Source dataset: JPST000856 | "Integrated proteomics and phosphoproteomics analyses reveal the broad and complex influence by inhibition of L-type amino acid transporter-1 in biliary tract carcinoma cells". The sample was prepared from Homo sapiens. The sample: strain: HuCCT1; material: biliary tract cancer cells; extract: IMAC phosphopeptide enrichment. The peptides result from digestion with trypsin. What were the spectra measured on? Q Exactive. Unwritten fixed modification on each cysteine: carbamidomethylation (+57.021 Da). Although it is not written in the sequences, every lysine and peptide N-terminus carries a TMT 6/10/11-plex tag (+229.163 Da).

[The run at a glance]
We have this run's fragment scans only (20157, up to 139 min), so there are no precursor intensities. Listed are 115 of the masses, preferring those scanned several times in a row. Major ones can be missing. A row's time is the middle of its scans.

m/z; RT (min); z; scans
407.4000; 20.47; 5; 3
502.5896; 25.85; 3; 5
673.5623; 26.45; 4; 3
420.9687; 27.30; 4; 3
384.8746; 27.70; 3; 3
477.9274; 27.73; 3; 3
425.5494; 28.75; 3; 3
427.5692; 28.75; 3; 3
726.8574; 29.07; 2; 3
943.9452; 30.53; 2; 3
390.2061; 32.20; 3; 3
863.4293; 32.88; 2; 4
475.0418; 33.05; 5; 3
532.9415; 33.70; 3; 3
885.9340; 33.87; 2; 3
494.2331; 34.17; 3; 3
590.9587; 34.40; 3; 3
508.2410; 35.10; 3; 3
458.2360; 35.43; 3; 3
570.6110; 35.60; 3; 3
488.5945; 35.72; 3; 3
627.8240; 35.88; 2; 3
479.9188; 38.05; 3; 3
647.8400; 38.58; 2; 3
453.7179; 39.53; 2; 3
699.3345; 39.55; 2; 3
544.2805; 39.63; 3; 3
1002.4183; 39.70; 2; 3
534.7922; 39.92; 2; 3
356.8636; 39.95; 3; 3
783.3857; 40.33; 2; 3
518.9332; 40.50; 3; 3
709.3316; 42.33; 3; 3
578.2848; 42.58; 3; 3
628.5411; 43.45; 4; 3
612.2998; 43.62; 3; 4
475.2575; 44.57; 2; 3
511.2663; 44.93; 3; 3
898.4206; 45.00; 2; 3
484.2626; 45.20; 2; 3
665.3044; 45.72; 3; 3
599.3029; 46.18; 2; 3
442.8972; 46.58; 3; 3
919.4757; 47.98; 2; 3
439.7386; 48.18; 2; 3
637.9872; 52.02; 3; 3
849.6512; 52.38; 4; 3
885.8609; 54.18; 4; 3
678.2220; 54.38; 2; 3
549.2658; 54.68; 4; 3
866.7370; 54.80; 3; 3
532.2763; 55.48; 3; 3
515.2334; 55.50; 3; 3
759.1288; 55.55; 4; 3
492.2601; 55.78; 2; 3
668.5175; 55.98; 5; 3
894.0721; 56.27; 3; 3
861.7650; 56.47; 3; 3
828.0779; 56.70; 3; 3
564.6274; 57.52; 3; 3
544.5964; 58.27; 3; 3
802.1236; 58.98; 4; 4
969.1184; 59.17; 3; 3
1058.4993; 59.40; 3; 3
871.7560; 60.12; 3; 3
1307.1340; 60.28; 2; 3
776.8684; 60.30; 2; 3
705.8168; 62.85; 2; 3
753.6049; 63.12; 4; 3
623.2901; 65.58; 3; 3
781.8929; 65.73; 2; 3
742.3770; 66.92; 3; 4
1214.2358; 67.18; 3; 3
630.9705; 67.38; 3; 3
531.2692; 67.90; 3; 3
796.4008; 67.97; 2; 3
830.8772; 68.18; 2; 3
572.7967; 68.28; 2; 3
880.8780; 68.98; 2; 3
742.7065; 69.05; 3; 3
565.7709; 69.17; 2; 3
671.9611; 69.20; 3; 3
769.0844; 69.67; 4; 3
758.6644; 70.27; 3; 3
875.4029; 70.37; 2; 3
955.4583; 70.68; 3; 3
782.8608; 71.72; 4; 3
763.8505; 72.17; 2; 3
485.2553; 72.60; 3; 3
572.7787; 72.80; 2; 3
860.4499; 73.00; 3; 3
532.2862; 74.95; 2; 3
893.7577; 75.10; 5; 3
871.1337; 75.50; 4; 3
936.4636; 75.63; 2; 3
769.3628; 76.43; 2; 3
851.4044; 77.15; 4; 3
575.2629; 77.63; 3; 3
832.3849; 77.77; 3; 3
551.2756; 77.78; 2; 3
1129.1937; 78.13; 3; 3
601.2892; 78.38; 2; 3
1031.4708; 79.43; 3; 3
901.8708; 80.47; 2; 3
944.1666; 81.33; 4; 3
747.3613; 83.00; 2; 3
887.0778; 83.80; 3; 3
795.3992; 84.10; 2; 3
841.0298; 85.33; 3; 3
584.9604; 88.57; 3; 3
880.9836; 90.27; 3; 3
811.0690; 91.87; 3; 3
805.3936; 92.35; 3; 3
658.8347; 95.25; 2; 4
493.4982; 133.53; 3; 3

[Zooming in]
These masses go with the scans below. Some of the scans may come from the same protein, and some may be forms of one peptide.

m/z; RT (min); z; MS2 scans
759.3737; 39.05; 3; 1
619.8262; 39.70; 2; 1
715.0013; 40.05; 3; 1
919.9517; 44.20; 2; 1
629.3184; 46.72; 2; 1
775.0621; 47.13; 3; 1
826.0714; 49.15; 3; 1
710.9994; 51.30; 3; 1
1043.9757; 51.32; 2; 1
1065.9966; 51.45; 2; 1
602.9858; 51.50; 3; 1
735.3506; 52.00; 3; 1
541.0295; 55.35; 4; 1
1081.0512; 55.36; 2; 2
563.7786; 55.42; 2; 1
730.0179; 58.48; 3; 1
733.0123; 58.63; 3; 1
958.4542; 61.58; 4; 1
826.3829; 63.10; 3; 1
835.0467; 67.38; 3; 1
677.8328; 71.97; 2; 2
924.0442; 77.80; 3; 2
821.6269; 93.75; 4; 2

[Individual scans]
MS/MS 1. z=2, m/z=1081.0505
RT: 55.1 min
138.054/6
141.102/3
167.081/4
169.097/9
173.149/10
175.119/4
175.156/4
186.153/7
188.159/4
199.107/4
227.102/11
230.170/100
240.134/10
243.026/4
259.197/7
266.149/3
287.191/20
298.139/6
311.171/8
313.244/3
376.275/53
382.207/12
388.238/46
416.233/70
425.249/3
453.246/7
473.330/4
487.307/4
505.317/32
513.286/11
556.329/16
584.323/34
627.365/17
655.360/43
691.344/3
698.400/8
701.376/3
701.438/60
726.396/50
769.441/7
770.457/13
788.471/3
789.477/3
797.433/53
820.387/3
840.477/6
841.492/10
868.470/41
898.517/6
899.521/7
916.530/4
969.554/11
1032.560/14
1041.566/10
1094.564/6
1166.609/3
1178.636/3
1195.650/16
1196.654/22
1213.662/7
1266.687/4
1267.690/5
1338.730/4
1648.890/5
Call: GEPAAAAAPEAGAS[+79.9663]PVEK, probability 99%
Protein: Myristoylated alanine-rich C-kinase substrate (MARCKS, P29966)
Marked peaks: 376.275 -> y1 | 505.317 -> y2 | 701.438 -> y4 | 287.191 -> b1 | 416.233 -> b2 | 513.286 -> b3 | 584.323 -> b4 | 655.360 -> b5 | 726.396 -> b6 | 797.433 -> b7 | 868.470 -> b8 | 1094.564 -> b10 | 487.307 -> y2-H2O | 770.457 -> y5-H3PO4 | 841.492 -> y6-H3PO4 | 898.517 -> y7-H3PO4 | 969.554 -> y8-H3PO4 | 1195.650 -> y10-H3PO4 | 1266.687 -> y11-H3PO4 | 259.197 -> a1 | 388.238 -> a2 | 556.329 -> a4 | 627.365 -> a5 | 698.400 -> a6 | 769.441 -> a7 | 840.477 -> a8 | 141.102 -> internal-PA-CO | 169.097 -> internal-PA | 199.107 -> internal-EP-CO | 227.102 -> internal-EP | 240.134 -> internal-PAA | 298.139 -> internal-EPA | 311.171 -> internal-PAAA | 382.207 -> internal-PAAAA | 453.246 -> internal-PAAAAA | 230.170 -> whole tag | 899.521 -> y7-H3PO4 13C | 1196.654 -> y10-H3PO4 13C | 1267.690 -> y11-H3PO4 13C

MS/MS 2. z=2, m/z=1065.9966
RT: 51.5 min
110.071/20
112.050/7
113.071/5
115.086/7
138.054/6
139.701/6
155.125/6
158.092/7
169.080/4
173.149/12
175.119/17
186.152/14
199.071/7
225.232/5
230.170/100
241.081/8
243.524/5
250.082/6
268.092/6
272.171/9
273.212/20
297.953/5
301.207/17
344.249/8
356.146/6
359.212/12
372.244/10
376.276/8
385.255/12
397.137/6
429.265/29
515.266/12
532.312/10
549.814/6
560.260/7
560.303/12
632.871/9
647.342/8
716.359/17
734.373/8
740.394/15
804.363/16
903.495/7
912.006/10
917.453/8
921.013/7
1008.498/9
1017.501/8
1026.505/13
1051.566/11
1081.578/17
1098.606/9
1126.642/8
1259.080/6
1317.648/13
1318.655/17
Call: AAGMSS[+79.9663]PGAQSHPEELPR, probability 90%; or AAGMSSPGAQS[+79.9663]HPEELPR, probability 5%
Protein: Unconventional myosin-IXb (MYO9B, Q13459)
Marked peaks (top candidate): 175.119 -> y1 | 272.171 -> y2 | 385.255 -> y3 | 740.394 -> y6 | 1317.648 -> y12 | 301.207 -> b1 | 372.244 -> b2 | 429.265 -> b3 | 560.303 -> b4 | 647.342 -> b5 | 158.092 -> y1-NH3 | 716.359 -> b6-H3PO4 | 273.212 -> a1 | 344.249 -> a2 | 532.312 -> a4 | 356.146 -> internal-PEE | 110.071 -> imm(H) | 230.170 -> whole tag | 1318.655 -> y12 13C

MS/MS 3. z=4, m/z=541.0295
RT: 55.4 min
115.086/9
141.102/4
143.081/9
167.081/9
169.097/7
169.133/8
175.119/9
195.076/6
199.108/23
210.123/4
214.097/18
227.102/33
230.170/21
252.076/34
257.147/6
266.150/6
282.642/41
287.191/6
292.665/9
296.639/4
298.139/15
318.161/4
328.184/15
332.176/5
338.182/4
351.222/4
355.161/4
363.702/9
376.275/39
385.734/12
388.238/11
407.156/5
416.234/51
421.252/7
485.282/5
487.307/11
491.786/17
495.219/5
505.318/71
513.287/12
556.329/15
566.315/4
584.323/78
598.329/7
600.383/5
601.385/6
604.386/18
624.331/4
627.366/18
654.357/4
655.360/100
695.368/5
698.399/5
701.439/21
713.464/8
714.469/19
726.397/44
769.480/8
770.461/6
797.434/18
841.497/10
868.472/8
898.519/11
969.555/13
Same neutral mass as scan 1, in a different charge state and at about the same time. Recurring here: scan 1's b4, b5, b6, b7, b8, y1, y2 and y4.
Call: GEPAAAAAPEAGAS[+79.9663]PVEK, probability 99%
Protein: Myristoylated alanine-rich C-kinase substrate (MARCKS, P29966)
Marked peaks: 376.275 -> y1 | 505.318 -> y2 | 604.386 -> y3 | 701.439 -> y4 | 351.222 -> y4++ | 287.191 -> b1 | 416.234 -> b2 | 513.287 -> b3 | 584.323 -> b4 | 655.360 -> b5 | 726.397 -> b6 | 797.434 -> b7 | 868.472 -> b8 | 487.307 -> y2-H2O | 770.461 -> y5-H3PO4 | 385.734 -> y5-H3PO4++ | 841.497 -> y6-H3PO4 | 421.252 -> y6-H3PO4++ | 898.519 -> y7-H3PO4 | 969.555 -> y8-H3PO4 | 485.282 -> y8-H3PO4++ | 598.329 -> y10-H3PO4++ | 566.315 -> b4-H2O | 388.238 -> a2 | 556.329 -> a4 | 627.366 -> a5 | 698.399 -> a6 | 115.086 -> internal-AA-CO | 141.102 -> internal-PA-CO | 143.081 -> internal-AA | 169.097 -> internal-PA | 199.108 -> internal-EP-CO | 227.102 -> internal-EP | 298.139 -> internal-EPA | 355.161 -> internal-PEAG | 230.170 -> whole tag

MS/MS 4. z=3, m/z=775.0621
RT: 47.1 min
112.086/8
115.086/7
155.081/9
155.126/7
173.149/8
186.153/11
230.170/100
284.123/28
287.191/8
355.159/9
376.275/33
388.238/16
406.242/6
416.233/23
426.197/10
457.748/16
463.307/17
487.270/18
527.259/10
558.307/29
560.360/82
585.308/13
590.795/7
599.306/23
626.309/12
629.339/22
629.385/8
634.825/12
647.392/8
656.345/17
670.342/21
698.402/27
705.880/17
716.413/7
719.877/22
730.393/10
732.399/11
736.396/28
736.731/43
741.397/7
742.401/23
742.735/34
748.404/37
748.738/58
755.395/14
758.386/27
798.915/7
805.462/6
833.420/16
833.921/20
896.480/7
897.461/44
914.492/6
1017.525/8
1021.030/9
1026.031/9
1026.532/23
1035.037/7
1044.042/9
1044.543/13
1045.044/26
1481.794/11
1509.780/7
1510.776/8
Call: GEAAAERPGEAAVASS[+79.9663]PSK, probability 60%; or GEAAAERPGEAAVAS[+79.9663]SPSK, probability 40%
Protein: Myristoylated alanine-rich C-kinase substrate (MARCKS, P29966)
Marked peaks (top candidate): 376.275 -> y1 | 463.307 -> y2 | 560.360 -> y3 | 287.191 -> b1 | 416.233 -> b2 | 487.270 -> b3 | 558.307 -> b4 | 629.339 -> b5 | 758.386 -> b6 | 914.492 -> b7 | 457.748 -> b7++ | 599.306 -> b10++ | 634.825 -> b11++ | 670.342 -> b12++ | 719.877 -> b13++ | 1509.780 -> b14 | 755.395 -> b14++ | 798.915 -> b15++ | 629.385 -> y4-H3PO4 | 716.413 -> y5-H3PO4 | 896.480 -> b7-H2O | 897.461 -> b7-NH3 | 590.795 -> b10-NH3++ | 626.309 -> b11-NH3++ | 833.420 -> b16-H3PO4++ | 388.238 -> a2 | 730.393 -> a6 | 1481.794 -> a14 | 742.401 -> p-H3PO4+++ | 155.081 -> internal-PG | 284.123 -> internal-PGE | 355.159 -> internal-PGEA | 426.197 -> internal-PGEAA | 112.086 -> imm(R-NH3) | 230.170 -> whole tag | 742.735 -> p-H3PO4+++ 13C | 833.921 -> b16-H3PO4++ 13C | 1510.776 -> b14 13C

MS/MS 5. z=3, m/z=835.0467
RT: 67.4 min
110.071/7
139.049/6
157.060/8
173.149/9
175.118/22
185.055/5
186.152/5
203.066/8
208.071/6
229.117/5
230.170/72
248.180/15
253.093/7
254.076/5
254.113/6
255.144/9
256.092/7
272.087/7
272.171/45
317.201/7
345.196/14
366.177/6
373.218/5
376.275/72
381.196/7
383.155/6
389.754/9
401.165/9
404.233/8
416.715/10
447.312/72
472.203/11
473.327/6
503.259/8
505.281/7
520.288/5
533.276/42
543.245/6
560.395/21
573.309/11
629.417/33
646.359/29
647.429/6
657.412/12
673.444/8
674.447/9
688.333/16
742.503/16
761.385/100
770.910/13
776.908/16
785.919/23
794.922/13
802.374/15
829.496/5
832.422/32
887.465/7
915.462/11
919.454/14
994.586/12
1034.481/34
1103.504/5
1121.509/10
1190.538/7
Call: SSELDASDSSS[+79.9663]SSNLS[+79.9663]LAK, probability 30%; or SSELDASDSS[+79.9663]SSSNLS[+79.9663]LAK, probability 25%; or SSELDASDSSSS[+79.9663]SNLS[+79.9663]LAK, probability 20%
Protein: MAP/microtubule affinity-regulating kinase 3 (MARK3, P27448), if the peptide is right
Marked peaks (top candidate): 376.275 -> y1 | 447.312 -> y2 | 560.395 -> y3 | 317.201 -> b1 | 404.233 -> b2 | 533.276 -> b3 | 646.359 -> b4 | 761.385 -> b5 | 832.422 -> b6 | 919.454 -> b7 | 1034.481 -> b8 | 1121.509 -> b9 | 629.417 -> y4-H3PO4 | 742.503 -> y5-H3PO4 | 1103.504 -> b9-H2O | 1190.538 -> b10-H2O | 505.281 -> a3 | 185.055 -> internal-SD-H2O | 203.066 -> internal-SD | 229.117 -> internal-LD | 230.170 -> whole tag

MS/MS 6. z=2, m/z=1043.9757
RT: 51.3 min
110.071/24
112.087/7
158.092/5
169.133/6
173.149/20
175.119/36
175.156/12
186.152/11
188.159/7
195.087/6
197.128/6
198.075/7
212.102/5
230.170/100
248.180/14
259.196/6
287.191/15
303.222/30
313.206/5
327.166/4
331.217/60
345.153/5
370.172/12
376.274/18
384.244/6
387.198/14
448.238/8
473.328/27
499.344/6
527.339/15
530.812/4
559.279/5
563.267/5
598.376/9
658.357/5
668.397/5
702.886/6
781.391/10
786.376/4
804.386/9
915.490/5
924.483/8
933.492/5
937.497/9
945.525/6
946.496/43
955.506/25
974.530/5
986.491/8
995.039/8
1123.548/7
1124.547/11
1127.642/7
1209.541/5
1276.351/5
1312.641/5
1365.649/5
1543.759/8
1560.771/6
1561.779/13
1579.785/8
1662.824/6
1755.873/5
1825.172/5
Call: TPVAS[+79.9663]THS[+79.9663]ISSAATPDR, probability 40%; or TPVAS[+79.9663]THSIS[+79.9663]SAATPDR, probability 15%; or TPVAS[+79.9663]THSISS[+79.9663]AATPDR, probability 10%; or TPVAST[+79.9663]HS[+79.9663]ISSAATPDR, probability 10%
Protein: MAP/microtubule affinity-regulating kinase 3 (MARK3, P27448), if the peptide is right
Marked peaks (top candidate): 175.119 -> y1 | 387.198 -> y3 | 559.279 -> y5 | 804.386 -> y8 | 331.217 -> b1 | 527.339 -> b3 | 598.376 -> b4 | 158.092 -> y1-NH3 | 370.172 -> y3-NH3 | 786.376 -> y8-H2O | 986.491 -> y10-H3PO4 | 1123.548 -> y11-H3PO4 | 303.222 -> a1 | 499.344 -> a3 | 110.071 -> imm(H) | 112.087 -> imm(R-NH3) | 230.170 -> whole tag

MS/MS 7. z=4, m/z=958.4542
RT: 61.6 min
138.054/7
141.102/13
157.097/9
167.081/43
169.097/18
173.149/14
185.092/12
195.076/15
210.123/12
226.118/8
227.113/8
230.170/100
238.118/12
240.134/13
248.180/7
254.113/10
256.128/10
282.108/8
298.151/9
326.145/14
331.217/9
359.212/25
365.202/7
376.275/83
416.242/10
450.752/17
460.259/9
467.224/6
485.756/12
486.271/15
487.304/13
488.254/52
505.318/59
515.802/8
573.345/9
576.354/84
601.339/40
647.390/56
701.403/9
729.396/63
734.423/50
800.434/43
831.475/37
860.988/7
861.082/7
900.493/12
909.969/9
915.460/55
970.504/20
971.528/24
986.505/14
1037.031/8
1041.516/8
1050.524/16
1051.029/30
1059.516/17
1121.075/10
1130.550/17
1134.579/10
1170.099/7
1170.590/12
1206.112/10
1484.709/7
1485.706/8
Call: EELQAN[+0.9840]GSAPAADKEEPAAAGS[+79.9663]GAAS[+79.9663]PSAAEK, probability 90%
Protein: Myristoylated alanine-rich C-kinase substrate (MARCKS, P29966)
Marked peaks: 376.275 -> y1 | 505.318 -> y2 | 576.354 -> y3 | 647.390 -> y4 | 734.423 -> y5 | 831.475 -> y6 | 416.242 -> y6++ | 359.212 -> b1 | 488.254 -> b2 | 601.339 -> b3 | 729.396 -> b4 | 800.434 -> b5 | 915.460 -> b6 | 1059.516 -> b8 | 1130.550 -> b9 | 1484.709 -> b13 | 1050.524 -> b16++ | 1134.579 -> b18++ | 1170.099 -> b19++ | 487.304 -> y2-H2O | 900.493 -> y7-H3PO4 | 450.752 -> y7-H3PO4++ | 971.528 -> y8-H3PO4 | 486.271 -> y8-H3PO4++ | 331.217 -> a1 | 460.259 -> a2 | 573.345 -> a3 | 701.403 -> a4 | 141.102 -> internal-AP-CO | 157.097 -> internal-PS-CO | 167.081 -> internal-PS-H2O | 169.097 -> internal-AP | 185.092 -> internal-PS | 238.118 -> internal-SAP-H2O | 240.134 -> internal-APA | 256.128 -> internal-SAP | 230.170 -> whole tag | 1051.029 -> b16++ 13C | 1485.706 -> b13 13C

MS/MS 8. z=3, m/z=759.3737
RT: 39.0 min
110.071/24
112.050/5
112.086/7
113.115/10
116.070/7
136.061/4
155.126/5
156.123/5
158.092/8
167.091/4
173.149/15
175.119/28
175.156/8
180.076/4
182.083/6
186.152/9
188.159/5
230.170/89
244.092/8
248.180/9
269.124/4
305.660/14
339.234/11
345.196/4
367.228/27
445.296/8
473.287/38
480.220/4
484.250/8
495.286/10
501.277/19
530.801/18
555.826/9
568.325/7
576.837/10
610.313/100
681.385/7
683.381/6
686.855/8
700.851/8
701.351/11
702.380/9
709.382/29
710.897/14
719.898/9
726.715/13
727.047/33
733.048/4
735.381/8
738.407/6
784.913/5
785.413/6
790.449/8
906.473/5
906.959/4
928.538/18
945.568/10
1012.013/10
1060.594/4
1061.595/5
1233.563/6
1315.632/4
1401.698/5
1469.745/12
Call: HQDVPS[+79.9663]QDDSKPTQR, probability 99%
Protein: L-aminoadipate-semialdehyde dehydrogenase-phosphopantetheinyl transferase (AASDHPPT, Q9NRN7)
Marked peaks: 175.119 -> y1 | 501.277 -> y4 | 945.568 -> y6 | 473.287 -> y6++ | 1060.594 -> y7 | 530.801 -> y7++ | 367.228 -> b1 | 495.286 -> b2 | 610.313 -> b3 | 305.660 -> b3++ | 709.382 -> b4 | 158.092 -> y1-NH3 | 484.250 -> y4-NH3 | 928.538 -> y6-NH3 | 686.855 -> y10-H3PO4++ | 1469.745 -> y11-H3PO4 | 735.381 -> y11-H3PO4++ | 784.913 -> y12-H3PO4++ | 1233.563 -> b9-H3PO4 | 339.234 -> a1 | 681.385 -> a4 | 726.715 -> p-H3PO4+++ | 244.092 -> internal-QD | 445.296 -> internal-SK | 110.071 -> imm(H) | 112.086 -> imm(R-NH3) | 230.170 -> whole tag | 727.047 -> p-H3PO4+++ 13C | 785.413 -> y12-H3PO4++ 13C | 1061.595 -> y7 13C

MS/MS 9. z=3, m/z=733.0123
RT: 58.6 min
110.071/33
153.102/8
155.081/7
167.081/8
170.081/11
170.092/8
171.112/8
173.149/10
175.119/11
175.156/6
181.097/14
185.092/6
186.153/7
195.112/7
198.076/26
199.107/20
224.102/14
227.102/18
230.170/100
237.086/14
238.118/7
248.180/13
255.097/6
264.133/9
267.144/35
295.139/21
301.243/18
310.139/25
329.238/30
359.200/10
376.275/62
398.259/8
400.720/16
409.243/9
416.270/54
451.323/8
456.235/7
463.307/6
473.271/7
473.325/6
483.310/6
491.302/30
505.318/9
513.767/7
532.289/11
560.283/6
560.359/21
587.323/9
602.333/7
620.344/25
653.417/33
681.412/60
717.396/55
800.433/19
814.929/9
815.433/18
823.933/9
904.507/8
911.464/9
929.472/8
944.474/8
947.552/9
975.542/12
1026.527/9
Call: VSPPAPGS[+79.9663]APET[+79.9663]PEDK, probability 99%
Protein: Unconventional myosin-IXb (MYO9B, Q13459)
Marked peaks: 376.275 -> y1 | 491.302 -> y2 | 620.344 -> y3 | 717.396 -> y4 | 359.200 -> y4++ | 329.238 -> b1 | 416.270 -> b2 | 681.412 -> b5 | 602.333 -> y3-H2O | 800.433 -> y5-H3PO4 | 400.720 -> y5-H3PO4++ | 929.472 -> y6-H3PO4 | 1026.527 -> y7-H3PO4 | 513.767 -> y7-H3PO4++ | 398.259 -> b2-H2O | 904.507 -> b8-H3PO4 | 975.542 -> b9-H3PO4 | 301.243 -> a1 | 653.417 -> a5 | 155.081 -> internal-PG | 167.081 -> internal-SP-H2O | 185.092 -> internal-SP | 195.112 -> internal-PP | 199.107 -> internal-PE-CO | 227.102 -> internal-PE | 230.170 -> whole tag

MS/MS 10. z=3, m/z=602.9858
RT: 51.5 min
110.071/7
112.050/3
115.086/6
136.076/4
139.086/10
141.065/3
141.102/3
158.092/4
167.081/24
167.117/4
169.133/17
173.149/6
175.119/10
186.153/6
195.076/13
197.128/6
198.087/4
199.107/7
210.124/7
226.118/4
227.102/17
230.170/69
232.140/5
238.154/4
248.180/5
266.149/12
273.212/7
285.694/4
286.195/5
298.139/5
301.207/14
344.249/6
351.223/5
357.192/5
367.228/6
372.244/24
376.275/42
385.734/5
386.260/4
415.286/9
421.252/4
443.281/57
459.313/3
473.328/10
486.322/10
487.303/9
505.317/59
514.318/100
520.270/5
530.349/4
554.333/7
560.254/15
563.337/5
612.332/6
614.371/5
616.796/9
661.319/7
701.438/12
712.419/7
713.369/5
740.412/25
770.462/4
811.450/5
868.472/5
Against scan 1, this peptide measures about 354.15 Da lighter. Recurring here: that scan's y1, y2 and y4. Moved by the same mass: scan 1's b5 to 301.207 (b1 here), b6 to 372.244 (b2 here), b7 to 443.281 (b3 here), b8 to 514.318 (b4 here), b10 to 740.412 (b6 here).
Call: AAAAPEAGAS[+79.9663]PVEK, probability 99%
Protein: Myristoylated alanine-rich C-kinase substrate (MARCKS, P29966)
Marked peaks: 376.275 -> y1 | 505.317 -> y2 | 701.438 -> y4 | 351.223 -> y4++ | 301.207 -> b1 | 372.244 -> b2 | 443.281 -> b3 | 514.318 -> b4 | 740.412 -> b6 | 811.450 -> b7 | 868.472 -> b8 | 487.303 -> y2-H2O | 770.462 -> y5-H3PO4 | 385.734 -> y5-H3PO4++ | 421.252 -> y6-H3PO4++ | 273.212 -> a1 | 344.249 -> a2 | 415.286 -> a3 | 486.322 -> a4 | 712.419 -> a6 | 169.133 -> internal-PV-CO | 197.128 -> internal-PV | 199.107 -> internal-PE-CO | 227.102 -> internal-PE | 298.139 -> internal-APE | 230.170 -> whole tag

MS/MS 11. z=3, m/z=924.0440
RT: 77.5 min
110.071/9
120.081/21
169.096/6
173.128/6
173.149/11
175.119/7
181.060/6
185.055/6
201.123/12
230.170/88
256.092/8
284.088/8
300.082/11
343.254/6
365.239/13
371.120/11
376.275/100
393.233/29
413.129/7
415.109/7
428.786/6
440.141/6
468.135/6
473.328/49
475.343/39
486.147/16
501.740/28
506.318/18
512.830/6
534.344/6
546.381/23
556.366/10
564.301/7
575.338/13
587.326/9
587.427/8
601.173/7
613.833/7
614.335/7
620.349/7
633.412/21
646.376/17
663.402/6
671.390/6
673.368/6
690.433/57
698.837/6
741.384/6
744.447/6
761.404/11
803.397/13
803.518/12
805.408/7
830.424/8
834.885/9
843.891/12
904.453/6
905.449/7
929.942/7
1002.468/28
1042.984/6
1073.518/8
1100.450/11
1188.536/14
Call: YLS[+79.9663]ADS[+79.9663]GDADDS[+79.9663]DADLGSAVK, probability 98%
Protein: Transcription termination factor 1 (TTF1, Q15361)
Marked peaks: 376.275 -> y1 | 475.343 -> y2 | 546.381 -> y3 | 633.412 -> y4 | 690.433 -> y5 | 803.518 -> y6 | 393.233 -> b1 | 506.318 -> b2 | 575.338 -> b3-H3PO4 | 646.376 -> b4-H3PO4 | 761.404 -> b5-H3PO4 | 1100.450 -> b8-H3PO4 | 365.239 -> a1 | 230.170 -> whole tag

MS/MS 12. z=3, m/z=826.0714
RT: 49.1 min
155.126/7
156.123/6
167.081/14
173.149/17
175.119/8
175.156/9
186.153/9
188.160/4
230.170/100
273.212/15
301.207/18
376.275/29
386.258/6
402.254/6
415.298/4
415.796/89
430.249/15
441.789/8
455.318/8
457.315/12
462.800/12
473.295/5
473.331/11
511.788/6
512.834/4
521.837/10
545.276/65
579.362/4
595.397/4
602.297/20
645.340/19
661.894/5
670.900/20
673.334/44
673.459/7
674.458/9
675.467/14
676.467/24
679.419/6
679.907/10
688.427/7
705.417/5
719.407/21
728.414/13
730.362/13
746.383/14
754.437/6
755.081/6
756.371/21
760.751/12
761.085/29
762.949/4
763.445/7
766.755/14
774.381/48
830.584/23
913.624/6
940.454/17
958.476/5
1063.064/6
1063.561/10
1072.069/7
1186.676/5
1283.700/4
Call: AEDGATPS[+79.9663]PSNET[+79.9663]PKK, probability 90%
Protein: Myristoylated alanine-rich C-kinase substrate (MARCKS, P29966)
Marked peaks: 376.275 -> y1 | 830.584 -> y3 | 415.796 -> y3++ | 301.207 -> b1 | 430.249 -> b2 | 545.276 -> b3 | 602.297 -> b4 | 673.334 -> b5 | 774.381 -> b6 | 913.624 -> y4-H3PO4 | 457.315 -> y4-H3PO4++ | 521.837 -> y5-H3PO4++ | 670.900 -> y8-H3PO4++ | 756.371 -> b6-H2O | 940.454 -> b8-H3PO4 | 273.212 -> a1 | 402.254 -> a2 | 645.340 -> a5 | 746.383 -> a6 | 455.318 -> internal-PK | 230.170 -> whole tag

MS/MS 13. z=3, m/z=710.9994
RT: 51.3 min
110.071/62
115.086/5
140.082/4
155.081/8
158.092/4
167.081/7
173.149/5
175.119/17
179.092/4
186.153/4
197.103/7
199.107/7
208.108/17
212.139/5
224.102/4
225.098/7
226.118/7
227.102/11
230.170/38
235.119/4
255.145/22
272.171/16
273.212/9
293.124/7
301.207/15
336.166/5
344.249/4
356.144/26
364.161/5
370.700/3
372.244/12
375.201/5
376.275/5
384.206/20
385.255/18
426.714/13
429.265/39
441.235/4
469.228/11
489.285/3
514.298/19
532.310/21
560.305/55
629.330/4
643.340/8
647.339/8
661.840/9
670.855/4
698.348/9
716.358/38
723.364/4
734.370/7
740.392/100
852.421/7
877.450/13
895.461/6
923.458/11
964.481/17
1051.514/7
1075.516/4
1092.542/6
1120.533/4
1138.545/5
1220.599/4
The same neutral mass as scan 2, at another charge and at about the same time. Shared peaks include that scan's b2, b3, b4, b5, y1, y2, y3 and y6.
Call: AAGMSS[+79.9663]PGAQSHPEELPR, probability 98%
Protein: Unconventional myosin-IXb (MYO9B, Q13459)
Marked peaks: 175.119 -> y1 | 272.171 -> y2 | 385.255 -> y3 | 514.298 -> y4 | 643.340 -> y5 | 740.392 -> y6 | 370.700 -> y6++ | 877.450 -> y7 | 964.481 -> y8 | 1092.542 -> y9 | 1220.599 -> y11 | 301.207 -> b1 | 372.244 -> b2 | 429.265 -> b3 | 560.305 -> b4 | 647.339 -> b5 | 158.092 -> y1-NH3 | 255.145 -> y2-NH3 | 723.364 -> y6-NH3 | 1075.516 -> y9-NH3 | 629.330 -> b5-H2O | 716.358 -> b6-H3PO4 | 273.212 -> a1 | 344.249 -> a2 | 532.310 -> a4 | 155.081 -> internal-PG | 197.103 -> internal-SH-CO | 199.107 -> internal-PE-CO | 225.098 -> internal-SH | 226.118 -> internal-PGA | 227.102 -> internal-PE | 235.119 -> internal-HP | 356.144 -> internal-PEE | 364.161 -> internal-HPE | 469.228 -> internal-PEEL | 110.071 -> imm(H) | 230.170 -> whole tag

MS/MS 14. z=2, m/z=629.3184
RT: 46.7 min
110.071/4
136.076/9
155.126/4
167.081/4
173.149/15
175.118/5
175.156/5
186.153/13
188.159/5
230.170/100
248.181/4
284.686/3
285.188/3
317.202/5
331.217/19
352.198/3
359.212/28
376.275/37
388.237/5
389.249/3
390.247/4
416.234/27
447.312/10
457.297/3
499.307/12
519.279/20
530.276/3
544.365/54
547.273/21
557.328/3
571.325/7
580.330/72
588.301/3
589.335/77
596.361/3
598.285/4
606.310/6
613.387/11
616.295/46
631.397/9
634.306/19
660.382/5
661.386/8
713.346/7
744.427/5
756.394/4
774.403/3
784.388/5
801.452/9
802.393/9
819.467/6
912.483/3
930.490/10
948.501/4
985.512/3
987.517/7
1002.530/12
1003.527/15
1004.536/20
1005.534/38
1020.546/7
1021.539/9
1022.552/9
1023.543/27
Call: EGMS[+79.9663]PAK, probability 99%
Protein: Serine/threonine-protein kinase PRP4 homolog (PRP4K, Q13523)
Marked peaks: 376.275 -> y1 | 447.312 -> y2 | 544.365 -> y3 | 359.212 -> b1 | 416.234 -> b2 | 547.273 -> b3 | 613.387 -> y4-H3PO4 | 744.427 -> y5-H3PO4 | 801.452 -> y6-H3PO4 | 616.295 -> b4-H3PO4 | 713.346 -> b5-H3PO4 | 784.388 -> b6-H3PO4 | 331.217 -> a1 | 388.237 -> a2 | 519.279 -> a3 | 580.330 -> p-H3PO4++ | 230.170 -> whole tag

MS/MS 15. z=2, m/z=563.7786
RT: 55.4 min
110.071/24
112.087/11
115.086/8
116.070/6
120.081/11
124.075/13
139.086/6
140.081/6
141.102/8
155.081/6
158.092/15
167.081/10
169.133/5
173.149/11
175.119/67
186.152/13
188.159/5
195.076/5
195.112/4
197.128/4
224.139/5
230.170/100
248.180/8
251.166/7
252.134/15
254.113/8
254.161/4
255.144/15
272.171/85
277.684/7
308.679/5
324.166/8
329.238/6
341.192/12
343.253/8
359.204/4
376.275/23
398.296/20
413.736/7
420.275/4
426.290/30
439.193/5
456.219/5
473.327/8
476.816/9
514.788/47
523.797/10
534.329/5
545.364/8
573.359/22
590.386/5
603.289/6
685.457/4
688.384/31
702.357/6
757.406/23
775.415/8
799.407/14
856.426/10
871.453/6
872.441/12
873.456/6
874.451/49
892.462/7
Call: PVFDS[+79.9663]PR, probability 99%
Protein: Isoform 8 of SUN domain-containing protein 1 (SUN1, O94901-9) (or a close relative)
Marked peaks: 175.119 -> y1 | 272.171 -> y2 | 426.290 -> b2 | 573.359 -> b3 | 688.384 -> b4 | 158.092 -> y1-NH3 | 254.161 -> y2-H2O | 255.144 -> y2-NH3 | 341.192 -> y3-H3PO4 | 456.219 -> y4-H3PO4 | 603.289 -> y5-H3PO4 | 702.357 -> y6-H3PO4 | 757.406 -> b5-H3PO4 | 398.296 -> a2 | 545.364 -> a3 | 514.788 -> p-H3PO4++ | 112.087 -> imm(R-NH3) | 120.081 -> imm(F) | 230.170 -> whole tag

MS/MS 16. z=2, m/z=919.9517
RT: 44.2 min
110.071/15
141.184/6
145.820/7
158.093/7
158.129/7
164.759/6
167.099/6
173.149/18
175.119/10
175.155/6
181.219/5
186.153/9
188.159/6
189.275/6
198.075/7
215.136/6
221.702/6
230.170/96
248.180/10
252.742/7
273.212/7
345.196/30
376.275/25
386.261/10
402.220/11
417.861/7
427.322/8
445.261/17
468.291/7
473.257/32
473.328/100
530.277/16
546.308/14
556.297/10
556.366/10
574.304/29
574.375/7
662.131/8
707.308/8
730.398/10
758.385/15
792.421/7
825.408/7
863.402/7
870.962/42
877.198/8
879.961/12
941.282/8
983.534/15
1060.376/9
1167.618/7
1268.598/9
Call: DGATPSPS[+79.9663]NETPK, probability 50%; or DGATPSPSNET[+79.9663]PK, probability 50%
Protein: Myristoylated alanine-rich C-kinase substrate (MARCKS, P29966)
Marked peaks (top candidate): 376.275 -> y1 | 473.328 -> y2 | 574.375 -> y3 | 345.196 -> b1 | 402.220 -> b2 | 473.257 -> b3 | 574.304 -> b4 | 758.385 -> b6 | 556.366 -> y3-H2O | 983.534 -> y7-H3PO4 | 1167.618 -> y9-H3PO4 | 556.297 -> b4-H2O | 1268.598 -> b11-H3PO4 | 445.261 -> a3 | 546.308 -> a4 | 730.398 -> a6 | 870.962 -> p-H3PO4++ | 230.170 -> whole tag

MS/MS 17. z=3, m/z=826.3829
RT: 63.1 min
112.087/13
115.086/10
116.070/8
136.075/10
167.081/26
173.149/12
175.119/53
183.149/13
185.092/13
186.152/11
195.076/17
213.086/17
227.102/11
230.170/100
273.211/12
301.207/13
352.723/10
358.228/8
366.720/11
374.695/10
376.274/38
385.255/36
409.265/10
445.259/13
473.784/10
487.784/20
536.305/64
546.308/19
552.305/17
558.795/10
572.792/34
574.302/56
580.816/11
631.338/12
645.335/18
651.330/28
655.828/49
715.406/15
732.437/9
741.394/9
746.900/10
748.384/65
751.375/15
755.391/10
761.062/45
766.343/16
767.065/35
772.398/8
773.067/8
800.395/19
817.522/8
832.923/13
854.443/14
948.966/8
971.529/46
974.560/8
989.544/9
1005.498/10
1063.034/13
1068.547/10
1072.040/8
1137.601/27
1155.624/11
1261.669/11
Call: AGSEPETSRPS[+79.9663]PLGSYS[+79.9663]PIR, probability 85%; or AGSEPETS[+79.9663]RPSPLGSYS[+79.9663]PIR, probability 5%
Protein: AP-4 complex accessory subunit RUSC2 (RUSC2, Q8N2Y8)
Marked peaks (top candidate): 175.119 -> y1 | 385.255 -> y3 | 301.207 -> b1 | 358.228 -> b2 | 445.259 -> b3 | 574.302 -> b4 | 800.395 -> b6 | 572.792 -> b9++ | 971.529 -> y9-H3PO4 | 655.828 -> b11-H3PO4++ | 832.923 -> b15-H3PO4++ | 273.211 -> a1 | 546.308 -> a4 | 772.398 -> a6 | 112.087 -> imm(R-NH3) | 136.075 -> imm(Y) | 230.170 -> whole tag

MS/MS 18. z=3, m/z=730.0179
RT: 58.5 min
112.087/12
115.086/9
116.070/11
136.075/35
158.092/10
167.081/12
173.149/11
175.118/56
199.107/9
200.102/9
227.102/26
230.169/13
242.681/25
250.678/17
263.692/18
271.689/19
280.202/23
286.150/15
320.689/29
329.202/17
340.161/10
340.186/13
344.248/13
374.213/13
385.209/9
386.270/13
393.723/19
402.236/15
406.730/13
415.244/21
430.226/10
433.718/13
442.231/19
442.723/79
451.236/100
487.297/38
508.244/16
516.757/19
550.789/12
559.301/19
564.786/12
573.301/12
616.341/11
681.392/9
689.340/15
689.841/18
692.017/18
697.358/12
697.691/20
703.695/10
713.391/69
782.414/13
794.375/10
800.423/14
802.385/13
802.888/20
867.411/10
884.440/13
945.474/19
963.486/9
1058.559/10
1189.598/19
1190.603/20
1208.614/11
Call: RRDEDMLYS[+79.9663]PELAQR, probability 99%
Protein: WW domain-binding protein 11 (WBP11, Q9Y2W2)
Marked peaks: 175.118 -> y1 | 374.213 -> y3 | 487.297 -> y4 | 616.341 -> y5 | 713.391 -> y6 | 386.270 -> b1 | 271.689 -> b2++ | 329.202 -> b3++ | 393.723 -> b4++ | 451.236 -> b5++ | 516.757 -> b6++ | 573.301 -> b7++ | 158.092 -> y1-NH3 | 286.150 -> y2-NH3 | 782.414 -> y7-H3PO4 | 945.474 -> y8-H3PO4 | 1058.559 -> y9-H3PO4 | 1189.598 -> y10-H3PO4 | 320.689 -> b3-NH3++ | 385.209 -> b4-NH3++ | 884.440 -> b5-NH3 | 442.231 -> b5-H2O++ | 442.723 -> b5-NH3++ | 508.244 -> b6-NH3++ | 564.786 -> b7-NH3++ | 689.340 -> b9-H3PO4++ | 802.385 -> b11-H3PO4++ | 697.358 -> p-H3PO4+++ | 199.107 -> internal-PE-CO | 200.102 -> internal-AQ | 227.102 -> internal-PE | 340.186 -> internal-PEL | 112.087 -> imm(R-NH3) | 136.075 -> imm(Y) | 230.169 -> whole tag | 689.841 -> b9-H3PO4++ 13C | 697.691 -> p-H3PO4+++ 13C | 802.888 -> b11-H3PO4++ 13C | 1190.603 -> y10-H3PO4 13C

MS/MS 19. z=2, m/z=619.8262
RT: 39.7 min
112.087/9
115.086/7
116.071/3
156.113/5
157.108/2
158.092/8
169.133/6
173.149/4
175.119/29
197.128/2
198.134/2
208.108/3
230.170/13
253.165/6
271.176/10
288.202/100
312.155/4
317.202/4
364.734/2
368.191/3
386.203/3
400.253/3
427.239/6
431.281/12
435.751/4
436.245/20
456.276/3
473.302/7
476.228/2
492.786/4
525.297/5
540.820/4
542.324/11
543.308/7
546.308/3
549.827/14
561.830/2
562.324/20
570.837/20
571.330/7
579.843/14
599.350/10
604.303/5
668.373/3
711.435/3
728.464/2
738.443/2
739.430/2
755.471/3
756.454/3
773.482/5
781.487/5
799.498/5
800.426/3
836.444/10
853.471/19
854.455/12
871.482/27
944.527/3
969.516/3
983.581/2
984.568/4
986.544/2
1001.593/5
Call: SRS[+79.9663]PVDLR, probability 99%
Protein: Serine/threonine-protein kinase PRP4 homolog (PRP4K, Q13523)
Marked peaks: 175.119 -> y1 | 288.202 -> y2 | 599.350 -> y5 | 317.202 -> b1 | 473.302 -> b2 | 476.228 -> b6++ | 157.108 -> y1-H2O | 158.092 -> y1-NH3 | 271.176 -> y2-NH3 | 386.203 -> y3-NH3 | 668.373 -> y6-H3PO4 | 456.276 -> b2-NH3 | 542.324 -> b3-H3PO4 | 738.443 -> b5-H3PO4 | 853.471 -> b6-H3PO4 | 427.239 -> b6-H3PO4++ | 570.837 -> p-H3PO4++ | 169.133 -> internal-PV-CO | 197.128 -> internal-PV | 312.155 -> internal-PVD | 112.087 -> imm(R-NH3) | 230.170 -> whole tag

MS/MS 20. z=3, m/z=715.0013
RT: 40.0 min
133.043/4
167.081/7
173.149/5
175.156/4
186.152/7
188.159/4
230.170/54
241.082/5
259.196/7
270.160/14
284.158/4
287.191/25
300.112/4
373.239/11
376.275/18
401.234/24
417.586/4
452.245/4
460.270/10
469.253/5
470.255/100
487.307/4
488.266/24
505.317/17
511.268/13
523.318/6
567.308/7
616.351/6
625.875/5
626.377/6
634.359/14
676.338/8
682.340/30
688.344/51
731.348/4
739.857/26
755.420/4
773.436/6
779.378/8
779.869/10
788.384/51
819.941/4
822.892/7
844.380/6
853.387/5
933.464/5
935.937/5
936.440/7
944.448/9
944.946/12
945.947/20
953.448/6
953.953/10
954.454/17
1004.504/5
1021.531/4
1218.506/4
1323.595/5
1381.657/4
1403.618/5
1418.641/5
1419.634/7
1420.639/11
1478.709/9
Call: GNS[+79.9663]PPSSGEACREEK, probability 99%
Protein: N-alpha-acetyltransferase 10 (NAA10, P41227)
Marked peaks: 376.275 -> y1 | 505.317 -> y2 | 634.359 -> y3 | 1021.531 -> y6 | 511.268 -> y6++ | 1381.657 -> y10 | 1478.709 -> y11 | 739.857 -> y11++ | 788.384 -> y12++ | 287.191 -> b1 | 401.234 -> b2 | 487.307 -> y2-H2O | 616.351 -> y3-H2O | 773.436 -> y4-NH3 | 933.464 -> y5-NH3 | 1004.504 -> y6-NH3 | 731.348 -> y11-NH3++ | 779.378 -> y12-H2O++ | 779.869 -> y12-NH3++ | 822.892 -> y13-H3PO4++ | 470.255 -> b3-H3PO4 | 567.308 -> b4-H3PO4 | 259.196 -> a1 | 373.239 -> a2 | 682.340 -> p-H3PO4+++ | 133.043 -> imm(C(cam)) | 230.170 -> whole tag

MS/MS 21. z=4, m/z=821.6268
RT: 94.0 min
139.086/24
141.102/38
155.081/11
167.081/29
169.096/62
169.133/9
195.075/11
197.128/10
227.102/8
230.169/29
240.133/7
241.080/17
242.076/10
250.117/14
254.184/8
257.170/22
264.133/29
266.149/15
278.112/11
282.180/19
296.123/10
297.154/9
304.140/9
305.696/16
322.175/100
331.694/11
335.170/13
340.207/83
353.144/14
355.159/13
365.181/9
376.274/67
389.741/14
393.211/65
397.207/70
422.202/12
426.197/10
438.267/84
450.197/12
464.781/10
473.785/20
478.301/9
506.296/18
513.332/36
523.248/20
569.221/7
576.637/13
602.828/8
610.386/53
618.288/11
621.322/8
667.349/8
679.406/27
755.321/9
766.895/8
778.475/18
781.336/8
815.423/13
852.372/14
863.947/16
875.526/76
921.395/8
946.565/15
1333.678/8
Call: no reliable match

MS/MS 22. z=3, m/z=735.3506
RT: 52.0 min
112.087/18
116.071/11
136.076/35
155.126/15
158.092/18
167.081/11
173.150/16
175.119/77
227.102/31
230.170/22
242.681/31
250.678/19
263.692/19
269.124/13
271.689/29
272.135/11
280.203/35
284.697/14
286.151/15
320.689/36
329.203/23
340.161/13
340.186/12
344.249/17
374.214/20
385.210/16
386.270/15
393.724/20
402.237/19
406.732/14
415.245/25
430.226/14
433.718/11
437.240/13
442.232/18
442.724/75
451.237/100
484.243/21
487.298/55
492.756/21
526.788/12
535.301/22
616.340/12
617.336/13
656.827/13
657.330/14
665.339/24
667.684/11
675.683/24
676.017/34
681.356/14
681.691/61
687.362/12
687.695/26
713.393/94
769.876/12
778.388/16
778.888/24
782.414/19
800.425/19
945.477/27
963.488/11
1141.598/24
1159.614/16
Compared with scan 18, the neutral mass is about 16.00 Da heavier. Shared peaks include that scan's b3++, b4++, b5++, y1, y3, y4, y5 and y6.
Call: RRDEDM[+15.9949]LYS[+79.9663]PELAQR, probability 98%
Protein: WW domain-binding protein 11 (WBP11, Q9Y2W2)
Marked peaks: 175.119 -> y1 | 374.214 -> y3 | 487.298 -> y4 | 616.340 -> y5 | 713.393 -> y6 | 386.270 -> b1 | 271.689 -> b2++ | 329.203 -> b3++ | 393.724 -> b4++ | 451.237 -> b5++ | 158.092 -> y1-NH3 | 286.151 -> y2-NH3 | 782.414 -> y7-H3PO4 | 945.477 -> y8-H3PO4 | 320.689 -> b3-NH3++ | 385.210 -> b4-NH3++ | 442.232 -> b5-H2O++ | 442.724 -> b5-NH3++ | 227.102 -> internal-PE | 272.135 -> internal-RD | 340.186 -> internal-PEL | 112.087 -> imm(R-NH3) | 136.076 -> imm(Y) | 230.170 -> whole tag

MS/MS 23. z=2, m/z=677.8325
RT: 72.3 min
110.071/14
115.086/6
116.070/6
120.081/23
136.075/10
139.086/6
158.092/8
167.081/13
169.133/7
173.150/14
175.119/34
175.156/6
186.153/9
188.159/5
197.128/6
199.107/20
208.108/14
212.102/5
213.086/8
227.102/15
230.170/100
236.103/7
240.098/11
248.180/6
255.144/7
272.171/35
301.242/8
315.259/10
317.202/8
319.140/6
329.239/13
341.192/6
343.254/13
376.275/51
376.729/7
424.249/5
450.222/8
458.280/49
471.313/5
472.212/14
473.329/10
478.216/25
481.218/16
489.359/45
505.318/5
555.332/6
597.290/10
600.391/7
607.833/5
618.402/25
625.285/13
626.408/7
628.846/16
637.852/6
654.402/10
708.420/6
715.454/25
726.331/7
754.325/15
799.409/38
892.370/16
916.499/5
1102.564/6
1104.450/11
Compared with scan 15, the neutral mass is about 228.11 Da heavier. Recurring here: that scan's y1 and y2. Shifted by that mass: scan 15's b2 to 654.402 (b4 here), b4 to 916.499 (b6 here).
Call: LDPVFDS[+79.9663]PR, probability 99%
Protein: Isoform 8 of SUN domain-containing protein 1 (SUN1, O94901-9) (or a close relative)
Marked peaks: 175.119 -> y1 | 272.171 -> y2 | 343.254 -> b1 | 458.280 -> b2 | 555.332 -> b3 | 654.402 -> b4 | 916.499 -> b6 | 158.092 -> y1-NH3 | 255.144 -> y2-NH3 | 341.192 -> y3-H3PO4 | 799.409 -> y7-H3PO4 | 315.259 -> a1 | 626.408 -> a4 | 628.846 -> p-H3PO4++ | 120.081 -> imm(F) | 230.170 -> whole tag

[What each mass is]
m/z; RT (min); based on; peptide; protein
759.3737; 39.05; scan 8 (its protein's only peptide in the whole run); HQDVPS[+79.9663]QDDSKPTQR; AASDHPPT (rests on one peptide)
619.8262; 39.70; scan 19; SRS[+79.9663]PVDLR; PRP4K
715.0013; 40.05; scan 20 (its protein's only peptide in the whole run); GNS[+79.9663]PPSSGEACREEK; NAA10 (rests on one peptide)
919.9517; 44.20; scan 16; DGATPSPS[+79.9663]NETPK (site uncertain); MARCKS
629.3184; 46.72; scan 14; EGMS[+79.9663]PAK; PRP4K
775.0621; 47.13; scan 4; GEAAAERPGEAAVASS[+79.9663]PSK (site uncertain); MARCKS
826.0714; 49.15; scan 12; AEDGATPS[+79.9663]PSNET[+79.9663]PKK; MARCKS
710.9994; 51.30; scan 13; AAGMSS[+79.9663]PGAQSHPEELPR; MYO9B
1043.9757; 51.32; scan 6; TPVAS[+79.9663]THS[+79.9663]ISSAATPDR (only a guess); MARK3, if the peptide is right
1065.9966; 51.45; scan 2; AAGMSS[+79.9663]PGAQSHPEELPR (site uncertain); MYO9B
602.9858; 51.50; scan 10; AAAAPEAGAS[+79.9663]PVEK; MARCKS
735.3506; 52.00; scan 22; RRDEDM[+15.9949]LYS[+79.9663]PELAQR; WBP11
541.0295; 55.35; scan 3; GEPAAAAAPEAGAS[+79.9663]PVEK; MARCKS
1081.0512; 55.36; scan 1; GEPAAAAAPEAGAS[+79.9663]PVEK; MARCKS
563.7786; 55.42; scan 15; PVFDS[+79.9663]PR; SUN1 (or a close relative)
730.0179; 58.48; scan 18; RRDEDMLYS[+79.9663]PELAQR; WBP11
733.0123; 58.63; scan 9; VSPPAPGS[+79.9663]APET[+79.9663]PEDK; MYO9B
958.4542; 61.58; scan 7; EELQAN[+0.9840]GSAPAADKEEPAAAGS[+79.9663]GAAS[+79.9663]PSAAEK; MARCKS
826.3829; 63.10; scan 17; AGSEPETSRPS[+79.9663]PLGSYS[+79.9663]PIR (site uncertain); RUSC2
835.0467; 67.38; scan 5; SSELDASDSSS[+79.9663]SSNLS[+79.9663]LAK (only a guess); MARK3, if the peptide is right
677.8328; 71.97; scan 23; LDPVFDS[+79.9663]PR; SUN1 (or a close relative)
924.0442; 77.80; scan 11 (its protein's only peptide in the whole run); YLS[+79.9663]ADS[+79.9663]GDADDS[+79.9663]DADLGSAVK; TTF1 (rests on one peptide)
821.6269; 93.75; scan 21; unassigned; -

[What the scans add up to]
- Scans 1, 3, 4, 7, 10, 12 and 16: 6 peptides of Myristoylated alanine-rich C-kinase substrate (MARCKS, P29966). These scans cover residues 12-30, 56-105 and 138-153 of its 332 residues.
- Scans 2, 9 and 13: 2 peptides of Unconventional myosin-IXb (MYO9B, Q13459). These scans cover residues 712-729 and 1260-1275 of its 2157 residues.
- Scans 14 and 19: 2 peptides of Serine/threonine-protein kinase PRP4 homolog (PRP4K, Q13523). These scans cover residues 90-96 and 292-299 of its 1007 residues.
- Scans 15 and 23: 2 peptides of Isoform 8 of SUN domain-containing protein 1 (SUN1, O94901-9). These scans cover residues 42-50 of its 916 residues. Each could also come from a close relative.